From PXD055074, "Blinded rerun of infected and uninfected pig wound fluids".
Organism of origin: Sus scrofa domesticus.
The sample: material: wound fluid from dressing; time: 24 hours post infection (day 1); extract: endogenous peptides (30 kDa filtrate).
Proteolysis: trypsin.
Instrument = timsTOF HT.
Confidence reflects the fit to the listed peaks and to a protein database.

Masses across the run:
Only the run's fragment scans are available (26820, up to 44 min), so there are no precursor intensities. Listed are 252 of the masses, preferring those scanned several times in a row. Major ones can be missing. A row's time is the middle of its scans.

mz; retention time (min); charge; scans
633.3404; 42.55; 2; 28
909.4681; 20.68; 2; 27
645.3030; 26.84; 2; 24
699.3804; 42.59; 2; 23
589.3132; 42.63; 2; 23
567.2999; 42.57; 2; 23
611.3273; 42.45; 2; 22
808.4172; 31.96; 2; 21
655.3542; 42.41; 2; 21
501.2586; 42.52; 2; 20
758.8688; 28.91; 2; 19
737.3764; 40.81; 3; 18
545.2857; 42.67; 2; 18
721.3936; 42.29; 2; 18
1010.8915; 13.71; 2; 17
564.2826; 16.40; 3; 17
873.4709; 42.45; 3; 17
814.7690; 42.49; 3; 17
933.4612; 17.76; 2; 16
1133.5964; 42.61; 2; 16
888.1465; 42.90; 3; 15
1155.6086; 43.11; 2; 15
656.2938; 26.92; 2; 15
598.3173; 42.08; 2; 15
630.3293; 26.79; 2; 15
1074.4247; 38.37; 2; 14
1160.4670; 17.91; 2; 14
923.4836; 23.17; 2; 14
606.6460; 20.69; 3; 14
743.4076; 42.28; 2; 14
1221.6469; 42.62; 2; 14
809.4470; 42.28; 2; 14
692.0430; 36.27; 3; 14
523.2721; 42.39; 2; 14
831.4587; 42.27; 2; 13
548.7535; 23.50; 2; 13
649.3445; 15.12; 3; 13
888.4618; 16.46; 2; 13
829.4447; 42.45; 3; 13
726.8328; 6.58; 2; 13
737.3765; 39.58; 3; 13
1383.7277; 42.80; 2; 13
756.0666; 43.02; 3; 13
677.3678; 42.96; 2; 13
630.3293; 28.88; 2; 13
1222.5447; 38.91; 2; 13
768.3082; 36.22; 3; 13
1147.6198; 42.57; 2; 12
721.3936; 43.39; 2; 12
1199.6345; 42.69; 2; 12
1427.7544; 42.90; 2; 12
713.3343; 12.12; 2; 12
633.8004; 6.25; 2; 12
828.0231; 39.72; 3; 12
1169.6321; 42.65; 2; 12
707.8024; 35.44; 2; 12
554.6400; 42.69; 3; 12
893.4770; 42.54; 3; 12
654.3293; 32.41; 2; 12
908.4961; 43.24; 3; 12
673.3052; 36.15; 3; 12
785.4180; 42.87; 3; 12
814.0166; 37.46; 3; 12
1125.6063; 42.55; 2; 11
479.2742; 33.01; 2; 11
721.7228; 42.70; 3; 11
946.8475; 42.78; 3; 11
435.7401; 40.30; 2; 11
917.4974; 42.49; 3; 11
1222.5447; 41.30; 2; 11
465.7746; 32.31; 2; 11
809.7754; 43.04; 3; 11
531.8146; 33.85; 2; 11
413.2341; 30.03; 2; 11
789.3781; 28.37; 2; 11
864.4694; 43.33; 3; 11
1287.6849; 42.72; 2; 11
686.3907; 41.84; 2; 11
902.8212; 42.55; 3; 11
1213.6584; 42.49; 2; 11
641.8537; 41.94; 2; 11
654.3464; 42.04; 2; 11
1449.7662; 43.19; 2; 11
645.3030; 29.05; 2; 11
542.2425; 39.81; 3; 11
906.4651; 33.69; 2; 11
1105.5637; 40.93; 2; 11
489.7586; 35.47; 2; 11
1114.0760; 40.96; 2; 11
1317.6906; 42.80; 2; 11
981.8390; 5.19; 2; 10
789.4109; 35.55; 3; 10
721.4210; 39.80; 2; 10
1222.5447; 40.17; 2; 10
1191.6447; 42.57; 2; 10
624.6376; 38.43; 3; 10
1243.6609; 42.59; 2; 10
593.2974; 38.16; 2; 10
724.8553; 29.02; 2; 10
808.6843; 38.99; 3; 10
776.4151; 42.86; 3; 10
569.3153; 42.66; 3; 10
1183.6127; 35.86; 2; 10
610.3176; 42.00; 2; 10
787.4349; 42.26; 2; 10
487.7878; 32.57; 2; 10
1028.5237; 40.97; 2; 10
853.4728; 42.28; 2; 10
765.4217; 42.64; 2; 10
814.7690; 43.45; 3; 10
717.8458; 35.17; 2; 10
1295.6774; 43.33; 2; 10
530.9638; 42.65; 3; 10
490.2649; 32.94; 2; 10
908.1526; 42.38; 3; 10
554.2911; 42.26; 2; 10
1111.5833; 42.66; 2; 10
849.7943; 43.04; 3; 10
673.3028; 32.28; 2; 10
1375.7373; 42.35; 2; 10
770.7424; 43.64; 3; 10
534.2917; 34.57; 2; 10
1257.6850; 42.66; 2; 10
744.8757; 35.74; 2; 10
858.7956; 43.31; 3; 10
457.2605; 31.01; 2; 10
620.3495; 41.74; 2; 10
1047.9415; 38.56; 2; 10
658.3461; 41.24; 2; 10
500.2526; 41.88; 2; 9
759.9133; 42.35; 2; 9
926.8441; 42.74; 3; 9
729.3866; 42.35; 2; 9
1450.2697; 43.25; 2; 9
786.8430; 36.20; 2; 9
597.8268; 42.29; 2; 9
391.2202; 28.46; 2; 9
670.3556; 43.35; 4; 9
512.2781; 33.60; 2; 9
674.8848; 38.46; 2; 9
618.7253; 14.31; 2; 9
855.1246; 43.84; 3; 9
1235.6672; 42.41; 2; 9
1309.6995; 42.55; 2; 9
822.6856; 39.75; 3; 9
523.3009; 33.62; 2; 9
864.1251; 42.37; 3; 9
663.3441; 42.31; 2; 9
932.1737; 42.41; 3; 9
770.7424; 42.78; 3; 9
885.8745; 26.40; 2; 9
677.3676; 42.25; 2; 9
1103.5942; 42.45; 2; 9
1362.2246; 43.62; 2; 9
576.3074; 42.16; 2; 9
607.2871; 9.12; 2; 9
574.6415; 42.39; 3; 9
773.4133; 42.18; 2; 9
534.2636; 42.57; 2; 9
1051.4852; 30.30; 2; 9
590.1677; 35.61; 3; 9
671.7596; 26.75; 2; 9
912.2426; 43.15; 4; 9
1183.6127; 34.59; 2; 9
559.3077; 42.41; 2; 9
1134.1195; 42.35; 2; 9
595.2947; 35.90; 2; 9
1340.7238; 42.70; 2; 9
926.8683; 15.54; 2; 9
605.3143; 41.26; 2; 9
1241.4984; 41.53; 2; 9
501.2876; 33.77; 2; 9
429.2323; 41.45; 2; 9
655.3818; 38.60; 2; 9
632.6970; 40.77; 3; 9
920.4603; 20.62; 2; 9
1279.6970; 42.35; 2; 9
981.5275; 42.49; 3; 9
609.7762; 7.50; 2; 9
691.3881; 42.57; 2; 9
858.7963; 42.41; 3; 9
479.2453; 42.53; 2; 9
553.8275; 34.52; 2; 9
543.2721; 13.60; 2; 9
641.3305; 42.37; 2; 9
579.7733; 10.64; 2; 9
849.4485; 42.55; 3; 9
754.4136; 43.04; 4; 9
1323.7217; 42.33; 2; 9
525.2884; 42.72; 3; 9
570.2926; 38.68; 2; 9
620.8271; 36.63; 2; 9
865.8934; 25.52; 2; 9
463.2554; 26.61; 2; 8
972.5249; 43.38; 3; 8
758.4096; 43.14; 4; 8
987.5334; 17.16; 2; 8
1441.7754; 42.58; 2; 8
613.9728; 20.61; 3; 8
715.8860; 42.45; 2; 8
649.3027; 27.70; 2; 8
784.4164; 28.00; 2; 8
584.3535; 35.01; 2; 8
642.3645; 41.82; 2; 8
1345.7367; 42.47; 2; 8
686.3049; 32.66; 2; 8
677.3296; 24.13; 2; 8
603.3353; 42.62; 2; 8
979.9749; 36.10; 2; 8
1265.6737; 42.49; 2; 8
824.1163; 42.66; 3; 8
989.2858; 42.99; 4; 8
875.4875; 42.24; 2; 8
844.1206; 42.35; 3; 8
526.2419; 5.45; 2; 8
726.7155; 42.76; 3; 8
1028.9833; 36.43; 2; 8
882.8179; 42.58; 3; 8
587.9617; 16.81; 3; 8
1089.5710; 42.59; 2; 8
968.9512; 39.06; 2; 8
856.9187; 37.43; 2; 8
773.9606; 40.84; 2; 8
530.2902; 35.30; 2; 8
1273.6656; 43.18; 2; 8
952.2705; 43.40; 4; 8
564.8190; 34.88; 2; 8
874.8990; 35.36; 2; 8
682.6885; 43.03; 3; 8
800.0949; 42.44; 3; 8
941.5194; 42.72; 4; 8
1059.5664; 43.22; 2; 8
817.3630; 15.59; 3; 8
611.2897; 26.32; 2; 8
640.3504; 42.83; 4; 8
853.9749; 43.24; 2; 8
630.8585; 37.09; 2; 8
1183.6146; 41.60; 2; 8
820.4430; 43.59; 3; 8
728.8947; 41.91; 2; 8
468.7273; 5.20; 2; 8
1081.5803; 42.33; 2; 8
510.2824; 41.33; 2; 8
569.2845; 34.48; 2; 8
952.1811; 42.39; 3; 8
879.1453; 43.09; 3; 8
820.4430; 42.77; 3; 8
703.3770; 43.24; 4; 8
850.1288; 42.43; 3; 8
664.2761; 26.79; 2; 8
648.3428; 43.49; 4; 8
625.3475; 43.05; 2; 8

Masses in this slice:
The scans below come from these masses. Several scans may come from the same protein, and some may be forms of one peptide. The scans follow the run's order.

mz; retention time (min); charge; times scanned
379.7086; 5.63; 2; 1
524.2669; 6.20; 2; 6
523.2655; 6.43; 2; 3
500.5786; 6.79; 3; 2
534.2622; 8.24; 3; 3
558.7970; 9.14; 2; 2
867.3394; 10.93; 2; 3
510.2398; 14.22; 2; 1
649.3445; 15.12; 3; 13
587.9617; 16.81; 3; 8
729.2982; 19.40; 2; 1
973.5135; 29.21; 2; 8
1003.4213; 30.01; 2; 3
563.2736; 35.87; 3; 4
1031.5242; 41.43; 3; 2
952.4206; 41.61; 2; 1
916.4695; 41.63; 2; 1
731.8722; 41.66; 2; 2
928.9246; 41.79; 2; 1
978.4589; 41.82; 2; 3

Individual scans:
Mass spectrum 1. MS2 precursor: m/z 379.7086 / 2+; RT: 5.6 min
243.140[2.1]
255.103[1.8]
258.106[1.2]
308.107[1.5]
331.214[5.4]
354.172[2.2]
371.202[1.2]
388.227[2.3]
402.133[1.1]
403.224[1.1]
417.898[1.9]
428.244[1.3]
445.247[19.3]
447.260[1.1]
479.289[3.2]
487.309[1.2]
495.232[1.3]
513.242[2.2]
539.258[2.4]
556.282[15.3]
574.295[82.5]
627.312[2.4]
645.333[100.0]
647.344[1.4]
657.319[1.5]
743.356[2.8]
Peptide call: LAEGGGVR (very high, 99%)
Source protein: Fibrinogen alpha chain (A0A8D1JIP8)
Assignments:
331.214,y3
371.202,prec-17(2+)
388.227,y4
445.247,y5
556.282,y6-18
574.295,y6
627.312,y7-18
645.333,y7

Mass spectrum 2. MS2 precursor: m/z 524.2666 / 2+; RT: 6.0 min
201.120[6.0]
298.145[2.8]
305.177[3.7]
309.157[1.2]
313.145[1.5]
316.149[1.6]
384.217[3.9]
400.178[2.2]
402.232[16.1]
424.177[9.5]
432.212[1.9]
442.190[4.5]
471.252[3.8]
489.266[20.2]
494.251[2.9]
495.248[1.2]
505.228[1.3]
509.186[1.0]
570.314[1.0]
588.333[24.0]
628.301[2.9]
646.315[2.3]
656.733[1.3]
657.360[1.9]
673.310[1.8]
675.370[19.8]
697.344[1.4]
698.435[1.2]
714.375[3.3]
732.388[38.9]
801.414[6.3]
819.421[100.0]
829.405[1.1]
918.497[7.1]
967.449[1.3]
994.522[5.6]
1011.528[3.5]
Peptide call: EVSGSVSPGTK (very high, 99%)
Source protein: Fibrinogen alpha chain (A0A8D1JIP8)
Assignments:
201.120,a2
298.145,b3-18
305.177,y3
316.149,b3
384.217,y4-18
402.232,y4
442.190,b5-18
471.252,y5-18
489.266,y5
570.314,y6-18
588.333,y6
628.301,b7-18
646.315,b7
657.360,y7-18
675.370,y7
714.375,y8-18
732.388,y8
801.414,y9-18
819.421,y9
918.497,y10

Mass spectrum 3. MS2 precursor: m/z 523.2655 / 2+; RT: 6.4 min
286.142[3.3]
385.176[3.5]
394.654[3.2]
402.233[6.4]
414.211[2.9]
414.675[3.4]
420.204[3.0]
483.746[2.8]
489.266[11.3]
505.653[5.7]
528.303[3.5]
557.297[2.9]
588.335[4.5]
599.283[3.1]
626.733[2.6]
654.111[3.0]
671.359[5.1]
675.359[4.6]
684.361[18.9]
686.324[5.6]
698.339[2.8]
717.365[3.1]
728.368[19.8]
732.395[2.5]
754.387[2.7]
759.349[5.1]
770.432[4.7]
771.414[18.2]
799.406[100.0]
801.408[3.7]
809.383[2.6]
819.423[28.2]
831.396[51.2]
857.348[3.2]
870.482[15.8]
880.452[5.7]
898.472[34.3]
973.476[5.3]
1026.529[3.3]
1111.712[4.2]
Peptide call: TINREGGAVE (very high, 99%)
Source protein: Fibrinogen alpha chain (A0A8D1JIP8)
Assignments:
728.368,b7
771.414,a8
799.406,b8
831.396,y8
870.482,a9
880.452,b9-18
898.472,b9

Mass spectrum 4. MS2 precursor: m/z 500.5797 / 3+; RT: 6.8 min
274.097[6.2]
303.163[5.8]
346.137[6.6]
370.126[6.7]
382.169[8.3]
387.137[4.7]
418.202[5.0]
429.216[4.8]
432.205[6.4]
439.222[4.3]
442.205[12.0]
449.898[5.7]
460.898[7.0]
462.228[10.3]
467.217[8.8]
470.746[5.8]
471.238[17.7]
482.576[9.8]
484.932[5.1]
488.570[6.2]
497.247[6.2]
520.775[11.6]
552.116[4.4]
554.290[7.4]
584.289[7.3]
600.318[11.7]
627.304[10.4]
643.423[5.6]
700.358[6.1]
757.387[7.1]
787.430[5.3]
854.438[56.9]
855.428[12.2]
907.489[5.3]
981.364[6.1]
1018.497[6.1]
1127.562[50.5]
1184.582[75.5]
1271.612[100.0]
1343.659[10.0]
Compared with scan 2, this peptide measures about 452.20 Da heavier. Moved by the same mass: scan 2's y3 to 757.387 (y7 here), y4 to 854.438 (y8 here), y7 to 1127.562 (y11 here), y8 to 1184.582 (y12 here), y9 to 1271.612 (y13 here).
Peptide call: EVSGSVSPGTKSEVH (very high, 99%)
Source protein: Fibrinogen alpha chain (A0A8D1JIP8)
Assignments:
462.228,y9-18(2+)
471.238,y9(2+)
520.775,y10(2+)
584.289,y12-17(2+)
627.304,y13-18(2+)
700.358,y6
757.387,y7
854.438,y8
1127.562,y11
1184.582,y12
1271.612,y13

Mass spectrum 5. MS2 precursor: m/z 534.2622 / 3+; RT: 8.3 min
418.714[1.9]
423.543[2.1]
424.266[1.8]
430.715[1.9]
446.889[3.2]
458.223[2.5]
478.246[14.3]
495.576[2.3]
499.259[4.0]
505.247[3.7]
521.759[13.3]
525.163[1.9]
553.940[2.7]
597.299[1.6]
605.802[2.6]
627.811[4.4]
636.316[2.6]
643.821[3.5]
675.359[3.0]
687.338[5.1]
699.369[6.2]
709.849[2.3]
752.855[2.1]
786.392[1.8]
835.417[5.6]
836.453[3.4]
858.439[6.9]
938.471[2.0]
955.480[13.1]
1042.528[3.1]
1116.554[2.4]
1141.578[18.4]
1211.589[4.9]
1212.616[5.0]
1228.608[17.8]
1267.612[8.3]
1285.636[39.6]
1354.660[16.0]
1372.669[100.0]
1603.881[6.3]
Relative to scan 4, this peptide measures about 101.05 Da heavier. Moved by the same mass, divided by the ion's charge: scan 4's y7 to 858.439 (y8 here), y8 to 955.480 (y9 here), y9(2+) to 521.759 (y10(2+) here), y11 to 1228.608 (y12 here), y12 to 1285.636 (y13 here).
Peptide call: EVSGSVSPGTKSEVHT (very high, 99%)
Source protein: Fibrinogen alpha chain (A0A8D1JIP8)
Assignments:
478.246,y9(2+)
521.759,y10(2+)
605.802,y12-18(2+)
858.439,y8
938.471,y9-17
955.480,y9
1042.528,y10
1116.554,b12
1141.578,y11
1211.589,y12-17
1228.608,y12
1267.612,y13-18
1285.636,y13
1354.660,y14-18
1372.669,y14

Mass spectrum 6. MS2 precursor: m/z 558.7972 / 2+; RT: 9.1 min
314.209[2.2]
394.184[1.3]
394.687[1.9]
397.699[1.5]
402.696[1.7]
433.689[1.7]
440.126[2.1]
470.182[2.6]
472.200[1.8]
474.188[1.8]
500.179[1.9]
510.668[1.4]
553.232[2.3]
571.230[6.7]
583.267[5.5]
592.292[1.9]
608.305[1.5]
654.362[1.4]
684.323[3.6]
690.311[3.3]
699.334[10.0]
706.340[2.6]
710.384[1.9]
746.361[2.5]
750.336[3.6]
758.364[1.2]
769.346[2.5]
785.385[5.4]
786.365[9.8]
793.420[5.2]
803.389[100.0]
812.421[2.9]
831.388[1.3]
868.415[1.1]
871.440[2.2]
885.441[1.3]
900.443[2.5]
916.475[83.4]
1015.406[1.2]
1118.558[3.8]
Peptide call: no peptide assigned

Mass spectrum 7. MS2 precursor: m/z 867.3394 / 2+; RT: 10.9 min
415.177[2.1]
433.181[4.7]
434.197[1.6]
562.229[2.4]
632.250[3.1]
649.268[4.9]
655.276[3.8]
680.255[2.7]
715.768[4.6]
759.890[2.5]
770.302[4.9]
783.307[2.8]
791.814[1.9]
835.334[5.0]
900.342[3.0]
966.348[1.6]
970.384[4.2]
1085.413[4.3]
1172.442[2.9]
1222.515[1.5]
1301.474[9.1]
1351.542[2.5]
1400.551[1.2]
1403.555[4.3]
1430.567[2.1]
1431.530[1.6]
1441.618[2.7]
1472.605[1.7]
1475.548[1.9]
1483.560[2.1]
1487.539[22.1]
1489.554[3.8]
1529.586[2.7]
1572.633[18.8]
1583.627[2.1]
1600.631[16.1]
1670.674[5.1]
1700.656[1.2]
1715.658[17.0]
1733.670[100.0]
Peptide call: SYKM[Oxidation]EDEADSEEGLD (very high, 99%)
Source protein: Fibrinogen alpha chain (A0A8D1JIP8)
Assignments:
649.268,y6
655.276,b5
715.768,b12(2+)
770.302,b6
791.814,b14-18(2+)
835.334,y8
970.384,b8
1085.413,b9
1172.442,b10
1301.474,b11
1487.539,b13
1572.633,a14
1600.631,b14
1733.670,prec

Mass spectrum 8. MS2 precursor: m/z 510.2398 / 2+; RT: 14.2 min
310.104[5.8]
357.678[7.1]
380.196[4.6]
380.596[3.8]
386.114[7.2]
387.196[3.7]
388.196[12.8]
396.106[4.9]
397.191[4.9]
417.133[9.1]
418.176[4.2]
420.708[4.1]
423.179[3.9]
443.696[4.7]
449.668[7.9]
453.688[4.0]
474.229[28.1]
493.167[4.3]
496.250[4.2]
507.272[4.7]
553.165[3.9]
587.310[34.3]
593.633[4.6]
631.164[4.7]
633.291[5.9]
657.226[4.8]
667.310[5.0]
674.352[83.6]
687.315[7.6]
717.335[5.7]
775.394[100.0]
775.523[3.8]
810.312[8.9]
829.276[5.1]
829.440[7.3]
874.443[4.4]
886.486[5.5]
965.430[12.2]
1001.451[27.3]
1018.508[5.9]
Peptide call: DETSLSRDP (very high, 99%)
Source protein: Fibrinogen alpha chain (A0A8D1JIP8)
Assignments:
387.196,y3
388.196,y7(2+)
443.696,b8-18(2+)
474.229,y4
587.310,y5
674.352,y6
775.394,y7

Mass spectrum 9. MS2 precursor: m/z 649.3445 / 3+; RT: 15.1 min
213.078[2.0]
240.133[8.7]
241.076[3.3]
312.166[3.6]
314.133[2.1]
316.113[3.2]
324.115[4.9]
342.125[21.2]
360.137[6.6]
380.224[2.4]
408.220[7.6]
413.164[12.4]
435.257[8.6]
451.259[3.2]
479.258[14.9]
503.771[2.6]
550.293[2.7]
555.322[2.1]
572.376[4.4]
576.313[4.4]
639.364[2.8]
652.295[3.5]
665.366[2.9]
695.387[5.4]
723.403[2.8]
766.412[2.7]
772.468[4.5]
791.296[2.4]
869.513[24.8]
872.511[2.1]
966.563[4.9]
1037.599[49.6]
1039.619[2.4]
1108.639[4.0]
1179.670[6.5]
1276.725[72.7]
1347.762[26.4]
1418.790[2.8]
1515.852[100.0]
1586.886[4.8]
Peptide call: [Acetyl]-SETAPAAPAAAPPAEKTPVK (very high, 99%)
Source protein: Histone H2B (A0A8W4FCQ5)
Assignments:
240.133,int APA
342.125,b3-18
360.137,b3
413.164,b4-18
435.257,y8(2+)
479.258,int PAAPAA
572.376,y5
652.295,b7-18
869.513,y8
966.563,y9
1037.599,y10
1108.639,y11
1179.670,y12
1276.725,y13
1347.762,y14
1418.790,y15
1515.852,y16
1586.886,y17

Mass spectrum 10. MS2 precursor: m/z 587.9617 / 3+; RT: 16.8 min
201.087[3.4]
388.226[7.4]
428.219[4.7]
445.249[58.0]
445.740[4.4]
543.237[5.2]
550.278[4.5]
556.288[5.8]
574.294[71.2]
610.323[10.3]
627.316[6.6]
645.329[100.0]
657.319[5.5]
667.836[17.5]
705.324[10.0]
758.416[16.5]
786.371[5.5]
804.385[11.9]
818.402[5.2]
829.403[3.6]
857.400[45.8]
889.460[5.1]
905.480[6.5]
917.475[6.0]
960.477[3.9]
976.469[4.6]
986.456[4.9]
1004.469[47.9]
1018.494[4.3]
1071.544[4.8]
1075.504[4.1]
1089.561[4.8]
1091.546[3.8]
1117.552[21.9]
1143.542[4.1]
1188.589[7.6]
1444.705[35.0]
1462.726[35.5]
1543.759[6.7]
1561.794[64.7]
Compared with scan 1, the neutral mass is about 1003.46 Da heavier. Shared peaks include that scan's y4, y5, y6 and y7.
Peptide call: AEVQDKGEFLAEGGGVR (very high, 99%)
Source protein: Fibrinogen alpha chain (A0A8D1JIP8)
Assignments:
201.087,b2
388.226,y4
428.219,b4
445.249,y5
543.237,b5
550.278,b10-18(2+)
556.288,y6-18
574.294,y6
610.323,y12(2+)
627.316,y7-18
645.329,y7
667.836,y13(2+)
758.416,y8
829.403,a8
857.400,b8
905.480,y9
976.469,a9
986.456,b9-18
1004.469,b9
1089.561,a10
1091.546,y11
1117.552,b10
1188.589,b11
1444.705,y14-18
1462.726,y14
1561.794,y15

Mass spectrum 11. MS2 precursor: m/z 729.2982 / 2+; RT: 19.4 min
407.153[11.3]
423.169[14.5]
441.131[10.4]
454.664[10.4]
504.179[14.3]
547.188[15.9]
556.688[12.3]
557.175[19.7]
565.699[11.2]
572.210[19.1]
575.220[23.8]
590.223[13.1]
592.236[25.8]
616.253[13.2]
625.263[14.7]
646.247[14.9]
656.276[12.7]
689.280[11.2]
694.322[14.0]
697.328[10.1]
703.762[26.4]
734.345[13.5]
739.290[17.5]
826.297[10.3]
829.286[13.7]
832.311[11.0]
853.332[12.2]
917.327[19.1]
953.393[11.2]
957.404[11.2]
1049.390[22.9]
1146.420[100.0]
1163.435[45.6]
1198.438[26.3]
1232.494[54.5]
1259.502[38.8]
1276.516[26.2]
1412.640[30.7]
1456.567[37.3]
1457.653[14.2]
Peptide call: GDFSNANNNDNIY (moderate, 80%)
Source protein: Fibrinogen alpha chain (A0A8D1JIP8), if the peptide is right
Assignments:
407.153,b4
592.236,b6
917.327,b9-17
1049.390,b10
1163.435,b11
1259.502,b12-17
1276.516,b12

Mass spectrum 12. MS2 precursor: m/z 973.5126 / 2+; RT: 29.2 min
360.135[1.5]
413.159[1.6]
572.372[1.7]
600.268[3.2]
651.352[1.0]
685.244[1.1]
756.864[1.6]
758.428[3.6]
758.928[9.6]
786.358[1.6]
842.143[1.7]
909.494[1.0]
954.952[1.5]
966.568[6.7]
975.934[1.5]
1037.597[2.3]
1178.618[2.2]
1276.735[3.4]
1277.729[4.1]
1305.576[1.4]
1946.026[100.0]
The same neutral mass as scan 9, at another charge, but 14 min later. Recurring here: scan 9's b3, y5, y9, y10 and y13.
Peptide call: [Acetyl]-SETAPAAPAAAPPAEKTPVK (high, 90%)
Source protein: Histone H2B (A0A8W4FCQ5)
Assignments:
360.135,b3
413.159,b4-18
572.372,y5
758.428,y16(2+)
966.568,y9
1037.597,y10
1276.735,y13
1277.729,y13 iso1
1946.026,prec

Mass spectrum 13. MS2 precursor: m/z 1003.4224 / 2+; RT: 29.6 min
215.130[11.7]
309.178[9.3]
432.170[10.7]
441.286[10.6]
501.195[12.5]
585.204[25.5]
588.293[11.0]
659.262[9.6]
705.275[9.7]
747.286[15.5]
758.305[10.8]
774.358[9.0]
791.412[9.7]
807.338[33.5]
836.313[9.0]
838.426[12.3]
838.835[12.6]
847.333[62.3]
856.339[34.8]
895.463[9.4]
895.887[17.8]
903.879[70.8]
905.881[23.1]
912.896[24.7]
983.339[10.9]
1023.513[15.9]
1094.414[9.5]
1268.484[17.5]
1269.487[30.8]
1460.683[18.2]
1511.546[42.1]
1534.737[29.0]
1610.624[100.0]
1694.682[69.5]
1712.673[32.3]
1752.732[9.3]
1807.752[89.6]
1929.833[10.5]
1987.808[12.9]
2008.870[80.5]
Peptide call: SASGESGEMM[Oxidation]EGVDQVTLY (high, 85%); or SASGESGEM[Oxidation]MEGVDQVTLY (very low, 5%)
The site of the modification is ambiguous.
Source protein: Inter-alpha-trypsin inhibitor heavy chain H2 (A0A480SNX9)
Assignments (best match):
432.170,b5
501.195,b6-18
705.275,b8
836.313,b9
983.339,b10
1023.513,y9
1268.484,b13
1511.546,b15
1610.624,b16
1694.682,b17-17
1807.752,b18-17

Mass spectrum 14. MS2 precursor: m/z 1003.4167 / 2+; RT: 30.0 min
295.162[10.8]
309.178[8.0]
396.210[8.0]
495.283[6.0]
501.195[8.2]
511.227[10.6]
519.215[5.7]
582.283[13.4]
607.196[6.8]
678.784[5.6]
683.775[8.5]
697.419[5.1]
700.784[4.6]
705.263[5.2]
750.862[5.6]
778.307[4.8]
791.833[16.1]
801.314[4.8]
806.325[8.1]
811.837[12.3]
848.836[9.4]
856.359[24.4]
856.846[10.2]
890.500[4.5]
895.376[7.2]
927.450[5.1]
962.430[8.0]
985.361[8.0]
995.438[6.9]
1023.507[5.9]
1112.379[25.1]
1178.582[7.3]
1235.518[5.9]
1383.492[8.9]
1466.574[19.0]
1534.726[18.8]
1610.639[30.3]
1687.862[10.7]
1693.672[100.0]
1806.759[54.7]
Peptide call: SASGESGEM[Oxidation]MEGVDQVTLY (low, 50%); or SASGESGEMM[Oxidation]EGVDQVTLY (low, 40%)
The site of the modification is ambiguous.
Source protein: Inter-alpha-trypsin inhibitor heavy chain H2 (A0A480SNX9)
Assignments (best match):
295.162,y2
396.210,y3
495.283,y4
501.195,b6-18
705.263,b8
1023.507,y9
1112.379,b11
1383.492,b14
1610.639,b16
1693.672,b17-18
1806.759,b18-18

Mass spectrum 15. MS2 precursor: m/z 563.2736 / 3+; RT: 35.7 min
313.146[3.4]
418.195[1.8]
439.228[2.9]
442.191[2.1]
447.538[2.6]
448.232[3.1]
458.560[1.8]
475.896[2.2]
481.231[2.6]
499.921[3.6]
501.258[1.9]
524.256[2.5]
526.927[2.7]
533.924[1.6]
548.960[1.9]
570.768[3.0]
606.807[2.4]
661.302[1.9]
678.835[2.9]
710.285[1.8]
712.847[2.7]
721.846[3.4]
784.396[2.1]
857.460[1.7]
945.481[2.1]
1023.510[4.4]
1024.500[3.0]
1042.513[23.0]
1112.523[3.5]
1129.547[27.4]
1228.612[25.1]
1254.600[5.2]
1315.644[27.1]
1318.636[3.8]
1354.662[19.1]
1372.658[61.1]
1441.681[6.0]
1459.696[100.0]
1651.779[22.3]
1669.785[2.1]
Compared with scan 5, this peptide measures about 87.03 Da heavier. Moved by the same mass: scan 5's y9 to 1042.513 (y10 here), y10 to 1129.547 (y11 here), y11 to 1228.612 (y12 here), y12 to 1315.644 (y13 here), y13 to 1372.658 (y14 here).
Peptide call: EVSGSVSPGTKSEVHTS (high, 90%)
Source protein: Fibrinogen alpha chain (A0A8D1JIP8)
Assignments:
442.191,b5-18
721.846,y15-17(2+)
1024.500,y10-18
1042.513,y10
1112.523,y11-17
1129.547,y11
1228.612,y12
1315.644,y13
1354.662,y14-18
1372.658,y14
1441.681,y15-18
1459.696,y15

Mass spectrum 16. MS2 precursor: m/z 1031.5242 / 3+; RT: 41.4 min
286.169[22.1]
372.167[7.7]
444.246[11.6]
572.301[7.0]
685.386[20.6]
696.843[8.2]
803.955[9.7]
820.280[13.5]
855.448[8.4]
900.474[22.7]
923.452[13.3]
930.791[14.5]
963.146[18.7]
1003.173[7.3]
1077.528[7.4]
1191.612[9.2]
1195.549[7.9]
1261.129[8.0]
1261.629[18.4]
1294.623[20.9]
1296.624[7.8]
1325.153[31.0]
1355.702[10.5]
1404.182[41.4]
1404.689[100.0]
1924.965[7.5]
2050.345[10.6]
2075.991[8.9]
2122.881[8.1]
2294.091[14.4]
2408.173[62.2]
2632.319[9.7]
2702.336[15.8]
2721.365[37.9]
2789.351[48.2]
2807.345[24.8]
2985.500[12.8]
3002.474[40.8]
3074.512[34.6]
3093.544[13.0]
Peptide call: EEIPPADLSDQVPDTESETKILLQGTPVA (high, 90%)
Source protein: Complement C3 (C3, P01025)
Assignments:
444.246,y5
572.301,y6
685.386,y7
1195.549,b11
1261.129,b23(2+)
1261.629,b23(2+) iso1
1294.623,b12
1325.153,b24(2+)
1404.182,b26(2+)
1404.689,b26(2+) iso1
2408.173,b22
2632.319,b24-17
2721.365,y26
2789.351,b26-18
2807.345,b26
2985.500,b28-18

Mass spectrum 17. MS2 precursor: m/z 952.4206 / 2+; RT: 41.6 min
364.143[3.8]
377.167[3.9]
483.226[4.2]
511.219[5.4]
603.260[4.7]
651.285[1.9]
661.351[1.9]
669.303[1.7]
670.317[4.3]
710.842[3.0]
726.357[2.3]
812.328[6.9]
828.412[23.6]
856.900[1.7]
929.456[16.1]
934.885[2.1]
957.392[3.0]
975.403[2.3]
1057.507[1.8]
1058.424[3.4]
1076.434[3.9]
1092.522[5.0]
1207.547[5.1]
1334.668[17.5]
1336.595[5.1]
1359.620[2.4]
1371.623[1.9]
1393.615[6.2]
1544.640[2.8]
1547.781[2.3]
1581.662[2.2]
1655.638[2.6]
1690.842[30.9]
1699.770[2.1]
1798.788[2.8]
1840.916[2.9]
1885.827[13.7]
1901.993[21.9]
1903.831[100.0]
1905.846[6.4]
Peptide call: FTDFWDYTPKPEPSSS (very high, 99%)
Source protein: Apolipoprotein C-III (APOC3, P27917)
Assignments:
377.167,y4
483.226,a4
511.219,b4
603.260,y6
651.285,b10(2+)
812.328,b6
828.412,y8
929.456,y9
957.392,b7-18
975.403,b7
1058.424,b8-18
1076.434,b8
1092.522,y10
1207.547,y11
1393.615,y12
1798.788,b15
1903.831,prec

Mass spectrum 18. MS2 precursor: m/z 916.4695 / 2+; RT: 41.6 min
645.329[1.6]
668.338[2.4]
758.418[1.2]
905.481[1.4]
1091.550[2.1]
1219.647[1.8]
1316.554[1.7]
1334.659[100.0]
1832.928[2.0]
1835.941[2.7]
Peptide call: no confident match

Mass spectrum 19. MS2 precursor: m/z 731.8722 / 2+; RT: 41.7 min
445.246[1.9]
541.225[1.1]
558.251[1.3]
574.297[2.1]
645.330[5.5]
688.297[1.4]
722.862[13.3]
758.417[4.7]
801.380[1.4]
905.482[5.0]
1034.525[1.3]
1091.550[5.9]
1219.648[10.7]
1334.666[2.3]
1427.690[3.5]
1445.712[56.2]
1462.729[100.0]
Against scan 10, the neutral mass is about 299.13 Da lighter. The peaks in common include that scan's y5, y6, y7, y8, y9 and y11.
Peptide call: QDKGEFLAEGGGVR (very high, 99%)
Source protein: Fibrinogen alpha chain (A0A8D1JIP8)
Assignments:
445.246,y5
541.225,b5-17
558.251,b5
574.297,y6
645.330,y7
688.297,b6-17
722.862,prec-18(2+)
758.417,y8
801.380,b7-17
905.482,y9
1034.525,y10
1091.550,y11
1219.648,y12
1334.666,y13
1462.729,prec

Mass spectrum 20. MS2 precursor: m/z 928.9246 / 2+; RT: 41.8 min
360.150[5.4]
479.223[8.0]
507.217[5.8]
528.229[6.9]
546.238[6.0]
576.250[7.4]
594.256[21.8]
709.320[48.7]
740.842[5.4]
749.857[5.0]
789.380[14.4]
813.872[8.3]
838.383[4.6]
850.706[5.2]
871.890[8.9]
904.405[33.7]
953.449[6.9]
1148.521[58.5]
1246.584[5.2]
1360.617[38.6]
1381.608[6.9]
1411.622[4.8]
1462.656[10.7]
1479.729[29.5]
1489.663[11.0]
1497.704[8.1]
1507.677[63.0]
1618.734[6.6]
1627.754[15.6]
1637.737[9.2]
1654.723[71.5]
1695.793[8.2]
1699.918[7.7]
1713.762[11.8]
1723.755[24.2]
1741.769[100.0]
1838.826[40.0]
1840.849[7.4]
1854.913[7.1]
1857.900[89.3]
Peptide call: DETSLSRDPFPDFFSP (very high, 99%)
Source protein: Fibrinogen alpha chain (A0A8D1JIP8)
Assignments:
479.223,y4-18
528.229,b5-18
546.238,b5
594.256,y5-18
709.320,y6
789.380,b7
838.383,y7-18
904.405,b8
953.449,y8
1148.521,b10
1360.617,b12
1489.663,b13-18
1507.677,b13
1637.737,b14-17
1654.723,b14
1723.755,b15-18
1741.769,b15

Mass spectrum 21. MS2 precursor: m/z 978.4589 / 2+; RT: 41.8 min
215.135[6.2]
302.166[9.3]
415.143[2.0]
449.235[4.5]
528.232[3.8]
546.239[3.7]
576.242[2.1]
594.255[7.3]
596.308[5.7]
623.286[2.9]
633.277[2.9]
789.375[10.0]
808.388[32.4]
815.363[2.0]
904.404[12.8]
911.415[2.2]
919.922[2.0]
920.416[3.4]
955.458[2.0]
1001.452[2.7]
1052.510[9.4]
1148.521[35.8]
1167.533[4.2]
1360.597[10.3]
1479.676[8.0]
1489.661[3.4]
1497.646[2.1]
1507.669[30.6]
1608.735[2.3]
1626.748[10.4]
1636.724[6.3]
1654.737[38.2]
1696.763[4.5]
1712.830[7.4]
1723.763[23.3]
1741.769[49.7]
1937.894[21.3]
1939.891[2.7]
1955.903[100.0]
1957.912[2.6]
Compared with scan 20, this peptide measures about 99.07 Da heavier. The peaks in common include that scan's b5, b7, b8, b10, b12, b13, b14 and b15. Moved by the same mass: scan 20's y6 to 808.388 (y7 here), y8 to 1052.510 (y9 here).
Peptide call: DETSLSRDPFPDFFSPV (very high, 99%)
Source protein: Fibrinogen alpha chain (A0A8D1JIP8)
Assignments:
215.135,y2
302.166,y3
415.143,b4-18
449.235,y4
528.232,b5-18
546.239,b5
594.255,int PDFFS
596.308,y5
623.286,b11(2+)
633.277,b6
789.375,b7
808.388,y7
904.404,b8
911.415,b16-17(2+)
919.922,b16(2+)
920.416,b16(2+) iso1
955.458,y8
1001.452,b9
1052.510,y9
1148.521,b10
1167.533,y10
1360.597,b12
1479.676,a13
1489.661,b13-18
1507.669,b13
1626.748,a14
1636.724,b14-18
1654.737,b14
1723.763,b15-18
1741.769,b15
1955.903,prec

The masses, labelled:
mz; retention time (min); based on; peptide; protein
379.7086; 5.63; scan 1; LAEGGGVR; Fibrinogen alpha chain (A0A8D1JIP8)
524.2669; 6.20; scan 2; EVSGSVSPGTK; Fibrinogen alpha chain (A0A8D1JIP8)
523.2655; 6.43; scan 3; TINREGGAVE; Fibrinogen alpha chain (A0A8D1JIP8)
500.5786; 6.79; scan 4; EVSGSVSPGTKSEVH; Fibrinogen alpha chain (A0A8D1JIP8)
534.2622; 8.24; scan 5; EVSGSVSPGTKSEVHT; Fibrinogen alpha chain (A0A8D1JIP8)
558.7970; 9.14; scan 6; not assigned; -
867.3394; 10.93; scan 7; SYKM[Oxidation]EDEADSEEGLD; Fibrinogen alpha chain (A0A8D1JIP8)
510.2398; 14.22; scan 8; DETSLSRDP; Fibrinogen alpha chain (A0A8D1JIP8)
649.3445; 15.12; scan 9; [Acetyl]-SETAPAAPAAAPPAEKTPVK; Histone H2B (A0A8W4FCQ5)
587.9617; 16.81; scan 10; AEVQDKGEFLAEGGGVR; Fibrinogen alpha chain (A0A8D1JIP8)
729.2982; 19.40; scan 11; GDFSNANNNDNIY (uncertain); Fibrinogen alpha chain (A0A8D1JIP8), if the peptide is right
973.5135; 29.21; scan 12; [Acetyl]-SETAPAAPAAAPPAEKTPVK; Histone H2B (A0A8W4FCQ5)
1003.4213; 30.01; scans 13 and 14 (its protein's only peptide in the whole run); SASGESGEMM[Oxidation]EGVDQVTLY (site uncertain); Inter-alpha-trypsin inhibitor heavy chain H2 (A0A480SNX9) (rests on one peptide)
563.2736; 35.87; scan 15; EVSGSVSPGTKSEVHTS; Fibrinogen alpha chain (A0A8D1JIP8)
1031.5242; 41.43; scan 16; EEIPPADLSDQVPDTESETKILLQGTPVA; C3
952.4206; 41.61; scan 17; FTDFWDYTPKPEPSSS; APOC3
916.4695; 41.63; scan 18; not assigned; -
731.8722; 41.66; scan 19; QDKGEFLAEGGGVR; Fibrinogen alpha chain (A0A8D1JIP8)
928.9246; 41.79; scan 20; DETSLSRDPFPDFFSP; Fibrinogen alpha chain (A0A8D1JIP8)
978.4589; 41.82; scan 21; DETSLSRDPFPDFFSPV; Fibrinogen alpha chain (A0A8D1JIP8)

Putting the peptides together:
- Scans 1, 2, 3, 4, 5, 7, 8, 10, 15, 19, 20 and 21: 12 peptides of Fibrinogen alpha chain (A0A8D1JIP8). These scans cover residues 20-36, 480-496, 582-598, 643-652 and 655-669 of its 923 residues. Scan 11 may belong here too.